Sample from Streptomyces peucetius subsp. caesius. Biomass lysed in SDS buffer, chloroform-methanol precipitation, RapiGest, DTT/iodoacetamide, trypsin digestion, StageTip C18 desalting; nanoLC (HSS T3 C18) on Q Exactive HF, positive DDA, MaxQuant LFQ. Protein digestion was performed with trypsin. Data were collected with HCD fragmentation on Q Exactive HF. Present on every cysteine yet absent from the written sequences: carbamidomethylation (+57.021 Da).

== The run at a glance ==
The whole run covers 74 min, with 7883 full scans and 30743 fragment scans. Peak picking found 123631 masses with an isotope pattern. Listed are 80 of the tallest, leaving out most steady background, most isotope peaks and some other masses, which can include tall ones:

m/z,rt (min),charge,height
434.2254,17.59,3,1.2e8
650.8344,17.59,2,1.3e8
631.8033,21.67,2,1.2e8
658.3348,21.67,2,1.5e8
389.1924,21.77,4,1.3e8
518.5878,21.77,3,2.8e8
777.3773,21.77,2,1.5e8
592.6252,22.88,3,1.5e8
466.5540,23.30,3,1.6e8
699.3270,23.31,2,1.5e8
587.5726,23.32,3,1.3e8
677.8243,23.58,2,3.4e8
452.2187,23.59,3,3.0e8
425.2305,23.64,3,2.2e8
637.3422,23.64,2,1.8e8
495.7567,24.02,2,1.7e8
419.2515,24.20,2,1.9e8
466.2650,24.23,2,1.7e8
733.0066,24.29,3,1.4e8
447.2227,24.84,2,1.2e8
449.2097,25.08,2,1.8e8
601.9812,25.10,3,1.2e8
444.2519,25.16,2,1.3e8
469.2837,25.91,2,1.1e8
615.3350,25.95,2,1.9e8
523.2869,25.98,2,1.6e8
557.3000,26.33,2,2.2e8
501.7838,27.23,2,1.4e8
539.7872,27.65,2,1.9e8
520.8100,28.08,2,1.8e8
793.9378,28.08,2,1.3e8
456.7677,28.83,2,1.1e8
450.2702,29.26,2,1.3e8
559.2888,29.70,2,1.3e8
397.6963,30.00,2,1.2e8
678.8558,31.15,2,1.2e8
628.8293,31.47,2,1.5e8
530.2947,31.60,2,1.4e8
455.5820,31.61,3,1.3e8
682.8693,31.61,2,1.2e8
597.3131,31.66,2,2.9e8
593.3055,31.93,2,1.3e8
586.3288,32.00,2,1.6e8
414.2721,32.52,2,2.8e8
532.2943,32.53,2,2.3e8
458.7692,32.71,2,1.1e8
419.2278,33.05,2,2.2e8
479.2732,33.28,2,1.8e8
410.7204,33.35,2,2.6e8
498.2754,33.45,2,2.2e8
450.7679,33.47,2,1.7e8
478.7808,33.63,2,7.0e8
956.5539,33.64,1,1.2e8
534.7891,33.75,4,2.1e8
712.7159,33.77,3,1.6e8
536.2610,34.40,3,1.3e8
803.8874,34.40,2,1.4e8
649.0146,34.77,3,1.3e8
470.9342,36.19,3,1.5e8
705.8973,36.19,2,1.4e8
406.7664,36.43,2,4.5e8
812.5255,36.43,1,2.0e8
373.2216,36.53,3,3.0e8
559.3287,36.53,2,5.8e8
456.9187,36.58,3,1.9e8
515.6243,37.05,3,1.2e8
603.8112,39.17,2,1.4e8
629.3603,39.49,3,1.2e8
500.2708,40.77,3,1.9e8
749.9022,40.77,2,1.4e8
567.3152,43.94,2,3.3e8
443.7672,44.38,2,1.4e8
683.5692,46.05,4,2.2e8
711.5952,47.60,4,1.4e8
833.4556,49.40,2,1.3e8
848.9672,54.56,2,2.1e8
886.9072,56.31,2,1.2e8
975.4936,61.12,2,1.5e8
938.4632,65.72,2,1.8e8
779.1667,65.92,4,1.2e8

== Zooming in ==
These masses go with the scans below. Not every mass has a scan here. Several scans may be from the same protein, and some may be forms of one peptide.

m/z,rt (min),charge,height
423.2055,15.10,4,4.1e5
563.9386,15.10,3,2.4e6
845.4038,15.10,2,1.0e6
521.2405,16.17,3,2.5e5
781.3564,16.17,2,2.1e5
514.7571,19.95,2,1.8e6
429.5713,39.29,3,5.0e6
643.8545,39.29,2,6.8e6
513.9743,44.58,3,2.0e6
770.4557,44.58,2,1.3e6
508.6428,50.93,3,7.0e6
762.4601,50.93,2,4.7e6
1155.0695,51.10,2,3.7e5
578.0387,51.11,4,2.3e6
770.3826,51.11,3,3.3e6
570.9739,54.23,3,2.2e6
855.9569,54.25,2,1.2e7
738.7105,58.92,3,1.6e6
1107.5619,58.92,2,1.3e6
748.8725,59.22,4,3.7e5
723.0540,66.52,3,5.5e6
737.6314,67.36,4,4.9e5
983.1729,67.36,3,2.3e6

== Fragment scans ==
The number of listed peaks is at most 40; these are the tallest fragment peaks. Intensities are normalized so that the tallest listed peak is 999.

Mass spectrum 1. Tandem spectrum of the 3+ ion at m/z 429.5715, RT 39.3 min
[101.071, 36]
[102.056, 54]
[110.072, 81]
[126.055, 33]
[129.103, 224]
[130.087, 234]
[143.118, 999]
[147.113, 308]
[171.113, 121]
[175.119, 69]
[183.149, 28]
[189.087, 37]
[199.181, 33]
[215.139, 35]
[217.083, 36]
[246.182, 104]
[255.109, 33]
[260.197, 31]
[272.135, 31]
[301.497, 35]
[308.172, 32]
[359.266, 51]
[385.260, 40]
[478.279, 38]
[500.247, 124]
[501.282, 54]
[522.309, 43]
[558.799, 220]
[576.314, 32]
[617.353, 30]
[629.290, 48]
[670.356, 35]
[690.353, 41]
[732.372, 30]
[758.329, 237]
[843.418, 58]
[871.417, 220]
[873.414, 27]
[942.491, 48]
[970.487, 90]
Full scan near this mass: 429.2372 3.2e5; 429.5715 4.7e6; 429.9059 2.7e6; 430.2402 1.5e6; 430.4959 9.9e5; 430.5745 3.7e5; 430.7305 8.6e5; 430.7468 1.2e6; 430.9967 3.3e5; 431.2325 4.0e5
ID: GLDRLDEELVK
Assignment confidence: almost certain, 99%
Peak assignments: {"143.118": "a2", "147.113": "y1", "130.087": "y1-NH3", "129.103": "y1-H2O", "558.799": "y9++", "500.247": "int. DRLD", "171.113": "b2", "246.182": "y2", "102.056": "immonium E", "501.282": "y8++", "359.266": "y3", "670.356": "b6", "272.135": "int. DR", "617.353": "y5", "732.372": "y6"}

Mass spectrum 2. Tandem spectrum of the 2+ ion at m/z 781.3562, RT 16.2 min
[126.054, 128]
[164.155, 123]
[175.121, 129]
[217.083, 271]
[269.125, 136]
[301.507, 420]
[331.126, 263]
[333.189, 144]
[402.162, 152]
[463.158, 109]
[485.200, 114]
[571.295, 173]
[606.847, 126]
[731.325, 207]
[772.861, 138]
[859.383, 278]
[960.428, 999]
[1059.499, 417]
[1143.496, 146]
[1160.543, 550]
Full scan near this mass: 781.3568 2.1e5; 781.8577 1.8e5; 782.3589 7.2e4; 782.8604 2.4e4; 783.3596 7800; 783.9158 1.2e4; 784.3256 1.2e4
ID: SENATVTQCHTGTR
Assignment confidence: almost certain, 99%
From: Bifunctional protein FolD (folD, A0ABY6IAA0)
Peak assignments: {"960.428": "y8", "1160.543": "y10", "1059.499": "y9", "859.383": "y7", "217.083": "b2", "331.126": "b3", "731.325": "y6", "571.295": "y5", "402.162": "b4", "333.189": "y3", "175.121": "y1", "485.200": "b5-H2O"}

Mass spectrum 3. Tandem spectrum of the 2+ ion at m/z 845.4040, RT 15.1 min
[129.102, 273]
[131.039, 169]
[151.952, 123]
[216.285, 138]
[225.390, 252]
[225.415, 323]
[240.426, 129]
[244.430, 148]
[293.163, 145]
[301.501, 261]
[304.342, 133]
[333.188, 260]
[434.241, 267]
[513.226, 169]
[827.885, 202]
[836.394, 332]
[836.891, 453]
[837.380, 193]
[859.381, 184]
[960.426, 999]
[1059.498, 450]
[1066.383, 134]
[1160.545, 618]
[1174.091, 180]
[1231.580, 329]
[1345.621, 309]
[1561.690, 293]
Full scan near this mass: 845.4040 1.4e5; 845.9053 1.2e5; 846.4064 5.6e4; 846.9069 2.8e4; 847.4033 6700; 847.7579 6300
Relative to scan 2, the neutral mass is about 128.10 Da heavier. Recurring here: scan 2's y3, y7, y8, y9 and y10.
ID: KSENATVTQCHTGTR
Assignment confidence: almost certain, 99%
From: Bifunctional protein FolD (folD, A0ABY6IAA0)
Peak assignments: {"960.426": "y8", "1160.545": "y10", "836.891": "prec-NH3++", "1059.498": "y9", "836.394": "prec-H2O++", "1231.580": "y11", "1345.621": "y12", "1561.690": "y14", "333.188": "y3", "859.381": "y7", "513.226": "b5-NH3"}

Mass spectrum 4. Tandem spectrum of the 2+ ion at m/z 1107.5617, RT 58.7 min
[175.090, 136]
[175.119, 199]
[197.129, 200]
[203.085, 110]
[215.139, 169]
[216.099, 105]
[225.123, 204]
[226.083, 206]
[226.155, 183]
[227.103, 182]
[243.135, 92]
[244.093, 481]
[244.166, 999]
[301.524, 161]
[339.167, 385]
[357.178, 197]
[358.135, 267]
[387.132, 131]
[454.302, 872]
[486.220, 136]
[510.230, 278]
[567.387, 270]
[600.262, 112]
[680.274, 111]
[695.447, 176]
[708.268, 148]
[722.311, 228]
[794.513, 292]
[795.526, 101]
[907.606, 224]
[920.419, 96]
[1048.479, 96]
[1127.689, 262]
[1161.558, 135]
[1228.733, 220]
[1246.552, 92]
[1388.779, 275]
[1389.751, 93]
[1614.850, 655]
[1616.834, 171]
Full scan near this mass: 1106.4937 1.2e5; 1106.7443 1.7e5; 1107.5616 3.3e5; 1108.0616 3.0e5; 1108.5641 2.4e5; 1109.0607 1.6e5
ID: ELNENPECTGYIVQLPLPK
Assignment confidence: almost certain, 99%
From: Bifunctional protein FolD (folD, A0ABY6IAA0)
Peak assignments: {"244.166": "y2", "454.302": "y4", "1614.850": "y14", "244.093": "int. NE", "339.167": "b3-H2O", "794.513": "y7", "1388.779": "y12", "567.387": "y5", "358.135": "int. NEN", "1127.689": "y10", "907.606": "y8", "1228.733": "y11", "226.083": "int. NE-H2O", "225.123": "b2-H2O", "357.178": "b3", "226.155": "y2-H2O", "227.103": "int. PE", "695.447": "y6", "215.139": "a2", "708.268": "int. PECTGY", "486.220": "b4", "387.132": "int. PEC", "600.262": "b5", "216.099": "int. NE-CO", "243.135": "b2"}

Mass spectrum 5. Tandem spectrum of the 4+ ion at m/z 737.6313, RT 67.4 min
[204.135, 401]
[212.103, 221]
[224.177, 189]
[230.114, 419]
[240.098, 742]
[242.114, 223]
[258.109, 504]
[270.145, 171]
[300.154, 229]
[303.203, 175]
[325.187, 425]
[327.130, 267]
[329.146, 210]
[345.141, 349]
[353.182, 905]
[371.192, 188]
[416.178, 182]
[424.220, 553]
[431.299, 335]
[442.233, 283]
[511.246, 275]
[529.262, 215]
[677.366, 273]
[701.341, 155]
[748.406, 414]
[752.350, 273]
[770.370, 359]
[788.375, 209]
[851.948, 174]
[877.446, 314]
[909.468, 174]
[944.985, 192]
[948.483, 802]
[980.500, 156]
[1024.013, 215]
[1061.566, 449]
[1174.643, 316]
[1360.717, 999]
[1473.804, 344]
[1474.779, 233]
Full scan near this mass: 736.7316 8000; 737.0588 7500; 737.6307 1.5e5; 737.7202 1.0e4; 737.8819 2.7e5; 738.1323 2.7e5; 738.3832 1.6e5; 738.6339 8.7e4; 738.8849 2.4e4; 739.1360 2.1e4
ID: EQIASTASISAADTQIGELIAEAMDKVGK
Assignment confidence: almost certain, 99%
Peak assignments: {"1360.717": "y13", "353.182": "b3-H2O", "948.483": "y9", "240.098": "b2-H2O", "424.220": "b4-H2O", "258.109": "b2", "1061.566": "y10", "230.114": "a2", "748.406": "y7", "204.135": "y2", "770.370": "b8-H2O", "345.141": "int. DTQ", "1473.804": "y14", "431.299": "y4", "1174.643": "y11", "877.446": "y8", "442.233": "b4", "511.246": "b5-H2O", "677.366": "y6", "327.130": "int. DTQ-H2O", "300.154": "int. IGE", "529.262": "b5", "1024.013": "y20++", "788.375": "b8", "944.985": "y18++", "371.192": "b3", "416.178": "int. ADTQ", "303.203": "y3", "909.468": "y17++", "851.948": "y16++", "980.500": "y19++", "701.341": "b7"}

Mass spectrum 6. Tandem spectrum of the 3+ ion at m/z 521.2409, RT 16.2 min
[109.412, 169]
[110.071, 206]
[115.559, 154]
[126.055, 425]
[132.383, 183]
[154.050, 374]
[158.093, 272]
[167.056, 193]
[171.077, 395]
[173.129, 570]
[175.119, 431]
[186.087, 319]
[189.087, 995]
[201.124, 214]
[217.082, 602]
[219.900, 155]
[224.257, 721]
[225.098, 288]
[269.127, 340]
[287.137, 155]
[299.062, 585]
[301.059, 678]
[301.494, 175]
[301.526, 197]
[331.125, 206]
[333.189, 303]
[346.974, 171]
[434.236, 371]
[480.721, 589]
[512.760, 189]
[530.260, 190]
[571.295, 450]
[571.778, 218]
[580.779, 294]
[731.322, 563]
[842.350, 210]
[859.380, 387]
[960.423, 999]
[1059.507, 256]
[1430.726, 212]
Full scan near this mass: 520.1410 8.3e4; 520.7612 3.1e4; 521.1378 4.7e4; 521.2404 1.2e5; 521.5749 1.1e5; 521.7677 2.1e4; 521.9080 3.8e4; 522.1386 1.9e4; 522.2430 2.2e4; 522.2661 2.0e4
Same neutral mass as scan 2, at another charge and at about the same time. Recurring here: that scan's b3, y1, y3, y5, y6, y7, y8 and y9.
ID: SENATVTQCHTGTR
Assignment confidence: almost certain, 99%
From: Bifunctional protein FolD (folD, A0ABY6IAA0)
Peak assignments: {"960.423": "y8", "189.087": "a2", "217.082": "b2", "480.721": "y8++", "173.129": "int. TV-CO", "731.322": "y6", "571.295": "y5", "175.119": "y1", "859.380": "y7", "434.236": "y4", "269.127": "int. NAT-H2O", "186.087": "int. NA", "333.189": "y3", "580.779": "y10++", "158.093": "y1-NH3", "1059.507": "y9", "571.778": "y10-H2O++", "201.124": "int. TV", "842.350": "y7-NH3", "331.125": "b3", "110.071": "immonium H", "530.260": "y9++", "287.137": "int. NAT"}

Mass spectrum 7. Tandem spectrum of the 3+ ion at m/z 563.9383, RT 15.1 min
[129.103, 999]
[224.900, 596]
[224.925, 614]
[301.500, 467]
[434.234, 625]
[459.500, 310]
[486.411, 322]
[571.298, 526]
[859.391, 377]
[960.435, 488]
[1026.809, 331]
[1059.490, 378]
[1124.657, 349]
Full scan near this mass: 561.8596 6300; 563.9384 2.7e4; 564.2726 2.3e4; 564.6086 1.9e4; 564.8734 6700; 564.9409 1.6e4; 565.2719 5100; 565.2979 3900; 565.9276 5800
The same neutral mass as scan 3, at another charge and at about the same time. Shared peaks include scan 3's y7, y8 and y9.
ID: KSENATVTQCHTGTR
Assignment confidence: highly likely, 90%
From: Bifunctional protein FolD (folD, A0ABY6IAA0)
Peak assignments: {"434.234": "y4", "571.298": "y5", "960.435": "y8", "1059.490": "y9", "859.391": "y7"}

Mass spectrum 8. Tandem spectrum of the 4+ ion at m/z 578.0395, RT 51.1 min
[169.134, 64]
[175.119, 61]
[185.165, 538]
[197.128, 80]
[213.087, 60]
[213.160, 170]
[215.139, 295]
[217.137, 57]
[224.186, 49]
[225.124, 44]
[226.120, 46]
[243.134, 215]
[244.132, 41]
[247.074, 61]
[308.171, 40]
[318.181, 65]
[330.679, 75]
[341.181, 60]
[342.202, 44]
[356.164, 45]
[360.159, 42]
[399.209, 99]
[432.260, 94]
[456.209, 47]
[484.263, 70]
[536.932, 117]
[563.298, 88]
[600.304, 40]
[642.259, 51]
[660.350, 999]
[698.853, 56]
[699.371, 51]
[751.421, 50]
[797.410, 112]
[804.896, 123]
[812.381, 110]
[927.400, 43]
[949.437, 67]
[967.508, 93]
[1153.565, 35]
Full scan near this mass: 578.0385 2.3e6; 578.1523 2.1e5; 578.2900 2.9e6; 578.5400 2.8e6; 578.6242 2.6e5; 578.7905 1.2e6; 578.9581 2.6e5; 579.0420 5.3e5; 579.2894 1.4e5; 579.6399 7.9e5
ID: VLELMDPDKDADGLHPMSLGR
Assignment confidence: almost certain, 99%
From: Bifunctional protein FolD (folD, A0ABY6IAA0)
Peak assignments: {"660.350": "y6", "185.165": "a2", "215.139": "int. LE-CO", "243.134": "int. LE", "213.160": "b2", "804.896": "y15++", "536.932": "y15+++", "797.410": "y7", "399.209": "y7++", "432.260": "y4", "967.508": "y9", "563.298": "y5", "330.679": "y6++", "484.263": "y9++", "175.119": "y1", "247.074": "int. MD", "341.181": "int. PDK", "213.087": "int. DP", "698.853": "y13++", "456.209": "int. DPDK", "342.202": "b3", "225.124": "int. LE-H2O", "360.159": "int. LMD", "308.171": "int. GLH"}

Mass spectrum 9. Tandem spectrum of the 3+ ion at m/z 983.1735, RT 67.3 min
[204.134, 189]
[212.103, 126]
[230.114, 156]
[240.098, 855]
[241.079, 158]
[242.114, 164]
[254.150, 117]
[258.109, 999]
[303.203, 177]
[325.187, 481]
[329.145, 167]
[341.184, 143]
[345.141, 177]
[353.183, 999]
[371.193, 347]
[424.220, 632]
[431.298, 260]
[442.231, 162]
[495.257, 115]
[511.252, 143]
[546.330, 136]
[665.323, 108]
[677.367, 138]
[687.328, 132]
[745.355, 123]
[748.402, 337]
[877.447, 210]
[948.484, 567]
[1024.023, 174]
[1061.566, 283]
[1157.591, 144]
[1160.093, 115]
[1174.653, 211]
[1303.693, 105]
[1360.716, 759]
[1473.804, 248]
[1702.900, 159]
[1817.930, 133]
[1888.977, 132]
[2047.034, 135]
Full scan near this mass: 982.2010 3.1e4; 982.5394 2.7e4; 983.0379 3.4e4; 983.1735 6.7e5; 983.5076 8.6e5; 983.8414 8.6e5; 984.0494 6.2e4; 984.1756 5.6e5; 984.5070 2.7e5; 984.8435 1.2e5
Same neutral mass as scan 5, in a different charge state and at about the same time. The peaks in common include scan 5's y7, y8, y9, y10, y11, y13, y14 and y20++.
ID: EQIASTASISAADTQIGELIAEAMDKVGK
Assignment confidence: almost certain, 99%
Peak assignments: {"258.109": "b2", "353.183": "b3-H2O", "240.098": "b2-H2O", "1360.716": "y13", "424.220": "b4-H2O", "948.484": "y9", "371.193": "b3", "748.402": "y7", "1061.566": "y10", "431.298": "y4", "1473.804": "y14", "1174.653": "y11", "877.447": "y8", "204.134": "y2", "303.203": "y3", "345.141": "int. DTQ", "1024.023": "y20++", "442.231": "b4", "1702.900": "y16", "241.079": "b2-NH3", "230.114": "a2", "511.252": "b5-H2O", "677.367": "y6", "546.330": "y5", "2047.034": "y20", "1817.930": "y17", "1888.977": "y18", "1303.693": "y12"}

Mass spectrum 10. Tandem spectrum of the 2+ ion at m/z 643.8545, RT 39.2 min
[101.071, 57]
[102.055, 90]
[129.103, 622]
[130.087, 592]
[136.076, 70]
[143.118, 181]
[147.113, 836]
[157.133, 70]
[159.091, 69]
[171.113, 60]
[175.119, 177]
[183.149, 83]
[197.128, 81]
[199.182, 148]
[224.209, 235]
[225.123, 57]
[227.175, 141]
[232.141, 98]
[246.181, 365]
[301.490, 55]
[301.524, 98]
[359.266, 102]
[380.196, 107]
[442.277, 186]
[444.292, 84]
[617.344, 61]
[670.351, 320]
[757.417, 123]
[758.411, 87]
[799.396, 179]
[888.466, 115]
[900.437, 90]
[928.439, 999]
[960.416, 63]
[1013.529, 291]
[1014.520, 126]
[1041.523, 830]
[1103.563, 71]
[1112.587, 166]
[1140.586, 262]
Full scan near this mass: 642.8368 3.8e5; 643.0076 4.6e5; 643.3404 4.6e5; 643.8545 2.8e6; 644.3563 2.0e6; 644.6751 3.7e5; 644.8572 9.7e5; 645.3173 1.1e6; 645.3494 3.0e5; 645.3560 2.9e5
The same neutral mass as scan 1, in a different charge state and at about the same time. The peaks in common include scan 1's b2, b6, y1, y2 and y3.
ID: GLDRLDEELVK
Assignment confidence: almost certain, 99%
Peak assignments: {"928.439": "b8", "147.113": "y1", "1041.523": "b9", "129.103": "y1-H2O", "130.087": "y1-NH3", "246.181": "y2", "670.351": "b6", "1013.529": "a9", "1140.586": "b10", "143.118": "a2", "799.396": "b7", "359.266": "y3", "102.055": "immonium E", "171.113": "b2"}

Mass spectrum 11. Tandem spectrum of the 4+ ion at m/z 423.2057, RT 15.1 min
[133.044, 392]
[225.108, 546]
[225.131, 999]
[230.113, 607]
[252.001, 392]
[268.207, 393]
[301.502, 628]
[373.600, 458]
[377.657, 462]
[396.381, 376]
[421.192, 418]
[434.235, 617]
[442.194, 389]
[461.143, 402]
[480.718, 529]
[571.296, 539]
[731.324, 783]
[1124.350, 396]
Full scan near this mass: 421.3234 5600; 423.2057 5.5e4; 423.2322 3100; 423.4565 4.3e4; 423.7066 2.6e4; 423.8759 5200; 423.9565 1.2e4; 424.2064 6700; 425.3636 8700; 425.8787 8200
Relative to scan 6, this peptide measures about 128.09 Da heavier. Shared peaks include that scan's y4, y5, y6 and y8++.
ID: KSENATVTQCHTGTR
Assignment confidence: highly likely, 90%
From: Bifunctional protein FolD (folD, A0ABY6IAA0)
Peak assignments: {"731.324": "y6", "434.235": "y4", "230.113": "b4++", "571.296": "y5", "480.718": "y8++", "421.192": "y7-H2O++", "133.044": "immonium C(cam)", "442.194": "b4-NH3"}

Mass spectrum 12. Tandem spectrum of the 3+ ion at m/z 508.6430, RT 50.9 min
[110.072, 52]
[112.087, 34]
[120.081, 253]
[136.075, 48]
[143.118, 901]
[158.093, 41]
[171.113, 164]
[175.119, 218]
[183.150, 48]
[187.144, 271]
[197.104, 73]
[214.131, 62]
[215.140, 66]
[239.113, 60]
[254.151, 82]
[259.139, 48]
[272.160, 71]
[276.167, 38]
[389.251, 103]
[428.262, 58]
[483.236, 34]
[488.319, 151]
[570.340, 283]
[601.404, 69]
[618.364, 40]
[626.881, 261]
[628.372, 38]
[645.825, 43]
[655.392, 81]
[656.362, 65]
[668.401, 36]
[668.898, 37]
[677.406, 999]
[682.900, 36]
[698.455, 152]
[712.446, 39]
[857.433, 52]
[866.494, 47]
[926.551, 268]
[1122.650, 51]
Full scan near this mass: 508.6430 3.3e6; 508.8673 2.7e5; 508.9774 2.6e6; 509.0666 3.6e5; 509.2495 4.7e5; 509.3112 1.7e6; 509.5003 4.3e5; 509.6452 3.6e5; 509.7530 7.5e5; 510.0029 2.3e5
ID: GITIGRPMPLVLTR
Assignment confidence: almost certain, 99%
From: Bifunctional protein FolD (folD, A0ABY6IAA0)
Peak assignments: {"677.406": "y12++", "143.118": "a2", "570.340": "y10++", "187.144": "int. IT-CO", "926.551": "y8", "626.881": "y11++", "175.119": "y1", "171.113": "b2", "698.455": "y6", "488.319": "y4", "389.251": "y3", "254.151": "b3-H2O", "272.160": "b3", "601.404": "y5", "215.140": "int. IT", "214.131": "int. GR", "428.262": "int. TIGR", "1122.650": "y10-NH3", "259.139": "y2-NH3", "158.093": "y1-NH3", "618.364": "y11-NH3++", "276.167": "y2", "668.898": "y12-NH3++", "668.401": "y12-H2O++", "112.087": "immonium R-NH3"}

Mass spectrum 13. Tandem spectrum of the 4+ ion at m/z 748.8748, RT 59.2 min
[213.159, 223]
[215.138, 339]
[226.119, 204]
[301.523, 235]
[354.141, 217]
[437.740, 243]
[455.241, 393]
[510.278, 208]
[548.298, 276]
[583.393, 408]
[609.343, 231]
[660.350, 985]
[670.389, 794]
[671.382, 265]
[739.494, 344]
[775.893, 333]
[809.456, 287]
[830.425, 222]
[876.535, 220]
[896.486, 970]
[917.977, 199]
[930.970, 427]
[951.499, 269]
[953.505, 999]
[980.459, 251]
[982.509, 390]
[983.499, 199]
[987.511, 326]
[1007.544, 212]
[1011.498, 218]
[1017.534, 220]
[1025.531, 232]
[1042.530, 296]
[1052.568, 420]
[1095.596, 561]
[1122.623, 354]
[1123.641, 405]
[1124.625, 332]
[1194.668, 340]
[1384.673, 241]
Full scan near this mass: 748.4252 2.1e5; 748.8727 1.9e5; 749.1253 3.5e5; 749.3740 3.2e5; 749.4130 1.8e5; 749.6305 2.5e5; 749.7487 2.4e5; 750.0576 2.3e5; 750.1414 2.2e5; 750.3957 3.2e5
ID: no confident match

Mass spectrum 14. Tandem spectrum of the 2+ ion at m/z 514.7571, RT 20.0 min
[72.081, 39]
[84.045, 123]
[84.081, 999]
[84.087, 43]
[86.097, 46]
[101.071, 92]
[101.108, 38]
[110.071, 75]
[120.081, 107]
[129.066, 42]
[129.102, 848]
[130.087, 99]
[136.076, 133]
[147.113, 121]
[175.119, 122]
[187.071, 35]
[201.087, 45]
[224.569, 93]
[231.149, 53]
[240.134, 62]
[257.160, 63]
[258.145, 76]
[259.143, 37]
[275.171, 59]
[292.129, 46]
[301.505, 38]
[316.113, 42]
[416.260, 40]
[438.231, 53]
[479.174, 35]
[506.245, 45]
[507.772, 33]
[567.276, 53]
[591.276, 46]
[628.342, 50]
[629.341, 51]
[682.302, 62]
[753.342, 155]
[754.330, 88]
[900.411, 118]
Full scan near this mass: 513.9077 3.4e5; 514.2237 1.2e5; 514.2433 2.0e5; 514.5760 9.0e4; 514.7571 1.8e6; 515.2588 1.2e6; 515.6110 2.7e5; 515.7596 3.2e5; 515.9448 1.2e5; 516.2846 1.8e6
ID: KFADEYQK
Assignment confidence: almost certain, 99%
Peak assignments: {"84.081": "immonium K-NH3", "129.102": "y1-H2O", "753.342": "y6", "136.076": "immonium Y", "84.045": "immonium E-H2O", "147.113": "y1", "900.411": "y7", "120.081": "immonium F", "130.087": "y1-NH3", "101.071": "immonium Q", "754.330": "b6", "258.145": "y2-NH3", "257.160": "y2-H2O", "682.302": "y5", "275.171": "y2", "567.276": "y4", "438.231": "y3", "591.276": "b5", "506.245": "prec-NH3++", "316.113": "int. ADE", "101.108": "a1", "259.143": "b2-NH3", "479.174": "int. ADEY"}

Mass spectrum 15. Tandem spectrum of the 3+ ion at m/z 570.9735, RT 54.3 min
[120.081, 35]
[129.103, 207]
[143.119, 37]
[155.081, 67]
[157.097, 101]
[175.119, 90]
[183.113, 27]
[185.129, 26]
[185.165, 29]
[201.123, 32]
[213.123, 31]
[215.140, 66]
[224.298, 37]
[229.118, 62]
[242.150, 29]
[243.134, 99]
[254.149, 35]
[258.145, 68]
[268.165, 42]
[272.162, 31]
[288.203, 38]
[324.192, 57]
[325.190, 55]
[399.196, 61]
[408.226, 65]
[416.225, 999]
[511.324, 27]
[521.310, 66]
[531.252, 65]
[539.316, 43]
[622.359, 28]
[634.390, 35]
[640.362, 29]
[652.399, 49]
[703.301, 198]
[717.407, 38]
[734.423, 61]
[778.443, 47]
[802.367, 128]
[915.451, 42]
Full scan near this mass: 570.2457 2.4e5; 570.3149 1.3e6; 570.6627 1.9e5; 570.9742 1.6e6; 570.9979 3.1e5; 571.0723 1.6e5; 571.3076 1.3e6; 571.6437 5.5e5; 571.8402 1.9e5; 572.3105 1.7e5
ID: GVTPGLGTLLVGDDPGSR
Assignment confidence: highly likely, 90%
From: Bifunctional protein FolD (folD, A0ABY6IAA0)
Peak assignments: {"416.225": "y4", "129.103": "a2", "703.301": "y7", "802.367": "y8", "157.097": "b2", "175.119": "y1", "258.145": "b3", "155.081": "int. PG", "215.140": "int. TL", "531.252": "y5", "399.196": "y4-NH3", "325.190": "int. PGLG", "778.443": "b9-H2O", "539.316": "int. PGLGTL", "268.165": "int. PGL", "915.451": "y9", "254.149": "int. LGT-H2O", "201.123": "int. VT", "272.162": "int. LGT", "183.113": "int. VT-H2O"}

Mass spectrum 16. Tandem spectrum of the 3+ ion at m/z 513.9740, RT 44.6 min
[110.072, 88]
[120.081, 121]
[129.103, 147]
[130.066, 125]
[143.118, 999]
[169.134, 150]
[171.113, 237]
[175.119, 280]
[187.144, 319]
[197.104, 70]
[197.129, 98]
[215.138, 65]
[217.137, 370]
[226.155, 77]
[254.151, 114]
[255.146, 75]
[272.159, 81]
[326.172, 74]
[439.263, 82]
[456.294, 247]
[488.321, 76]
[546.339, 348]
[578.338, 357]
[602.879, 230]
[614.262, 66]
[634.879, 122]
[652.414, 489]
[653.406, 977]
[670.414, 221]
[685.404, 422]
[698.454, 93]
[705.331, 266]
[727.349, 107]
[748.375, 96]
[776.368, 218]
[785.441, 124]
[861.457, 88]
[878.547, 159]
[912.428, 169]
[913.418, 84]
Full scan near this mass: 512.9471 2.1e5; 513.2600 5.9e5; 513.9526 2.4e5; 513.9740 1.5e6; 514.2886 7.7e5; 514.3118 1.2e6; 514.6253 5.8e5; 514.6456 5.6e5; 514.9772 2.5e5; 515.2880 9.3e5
Compared with scan 12, the neutral mass is about 15.99 Da heavier. Recurring here: that scan's b2, b3, y1, y4 and y6. Shifted by that mass, divided by the ion's charge: scan 12's y10++ to 578.338, y11++ to 634.879, y12++ to 685.404.
ID: GITIGRPM[Oxidation]PLVLTR
Assignment confidence: highly likely, 90%
From: Bifunctional protein FolD (folD, A0ABY6IAA0)
Peak assignments: {"143.118": "a2", "653.406": "y12-CH4SO++", "685.404": "y12++", "578.338": "y10++", "546.339": "y10-CH4SO++", "175.119": "y1", "171.113": "b2", "602.879": "y11-CH4SO++", "878.547": "y8-CH4SO", "634.879": "y11++", "254.151": "b3-H2O", "698.454": "y6", "272.159": "b3", "488.321": "y4"}

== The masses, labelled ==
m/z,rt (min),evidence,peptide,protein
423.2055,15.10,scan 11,KSENATVTQCHTGTR,folD
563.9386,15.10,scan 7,KSENATVTQCHTGTR,folD
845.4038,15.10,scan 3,KSENATVTQCHTGTR,folD
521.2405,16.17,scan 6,SENATVTQCHTGTR,folD
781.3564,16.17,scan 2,SENATVTQCHTGTR,folD
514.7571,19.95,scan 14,KFADEYQK,-
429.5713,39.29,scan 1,GLDRLDEELVK,-
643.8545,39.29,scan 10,GLDRLDEELVK,-
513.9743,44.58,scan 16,GITIGRPM[Oxidation]PLVLTR,folD
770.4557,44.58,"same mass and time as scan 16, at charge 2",GITIGRPM[Oxidation]PLVLTR,folD
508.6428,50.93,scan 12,GITIGRPMPLVLTR,folD
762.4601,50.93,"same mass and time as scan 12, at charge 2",GITIGRPMPLVLTR,folD
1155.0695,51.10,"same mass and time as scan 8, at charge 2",VLELMDPDKDADGLHPMSLGR,folD
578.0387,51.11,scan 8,VLELMDPDKDADGLHPMSLGR,folD
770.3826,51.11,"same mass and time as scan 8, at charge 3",VLELMDPDKDADGLHPMSLGR,folD
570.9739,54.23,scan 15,GVTPGLGTLLVGDDPGSR,folD
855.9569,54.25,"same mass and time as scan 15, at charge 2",GVTPGLGTLLVGDDPGSR,folD
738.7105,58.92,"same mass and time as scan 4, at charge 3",ELNENPECTGYIVQLPLPK,folD
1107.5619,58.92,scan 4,ELNENPECTGYIVQLPLPK,folD
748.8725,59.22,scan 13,unknown,-
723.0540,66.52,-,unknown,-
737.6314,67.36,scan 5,EQIASTASISAADTQIGELIAEAMDKVGK,-
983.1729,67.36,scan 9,EQIASTASISAADTQIGELIAEAMDKVGK,-

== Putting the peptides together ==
- Scans 2, 3, 4, 6, 7, 8, 11, 12, 15 and 16: 6 peptides of Bifunctional protein FolD (folD, A0ABY6IAA0). These scans cover residues 30-47, 84-102, 109-129 and 167-195 of its 289 residues.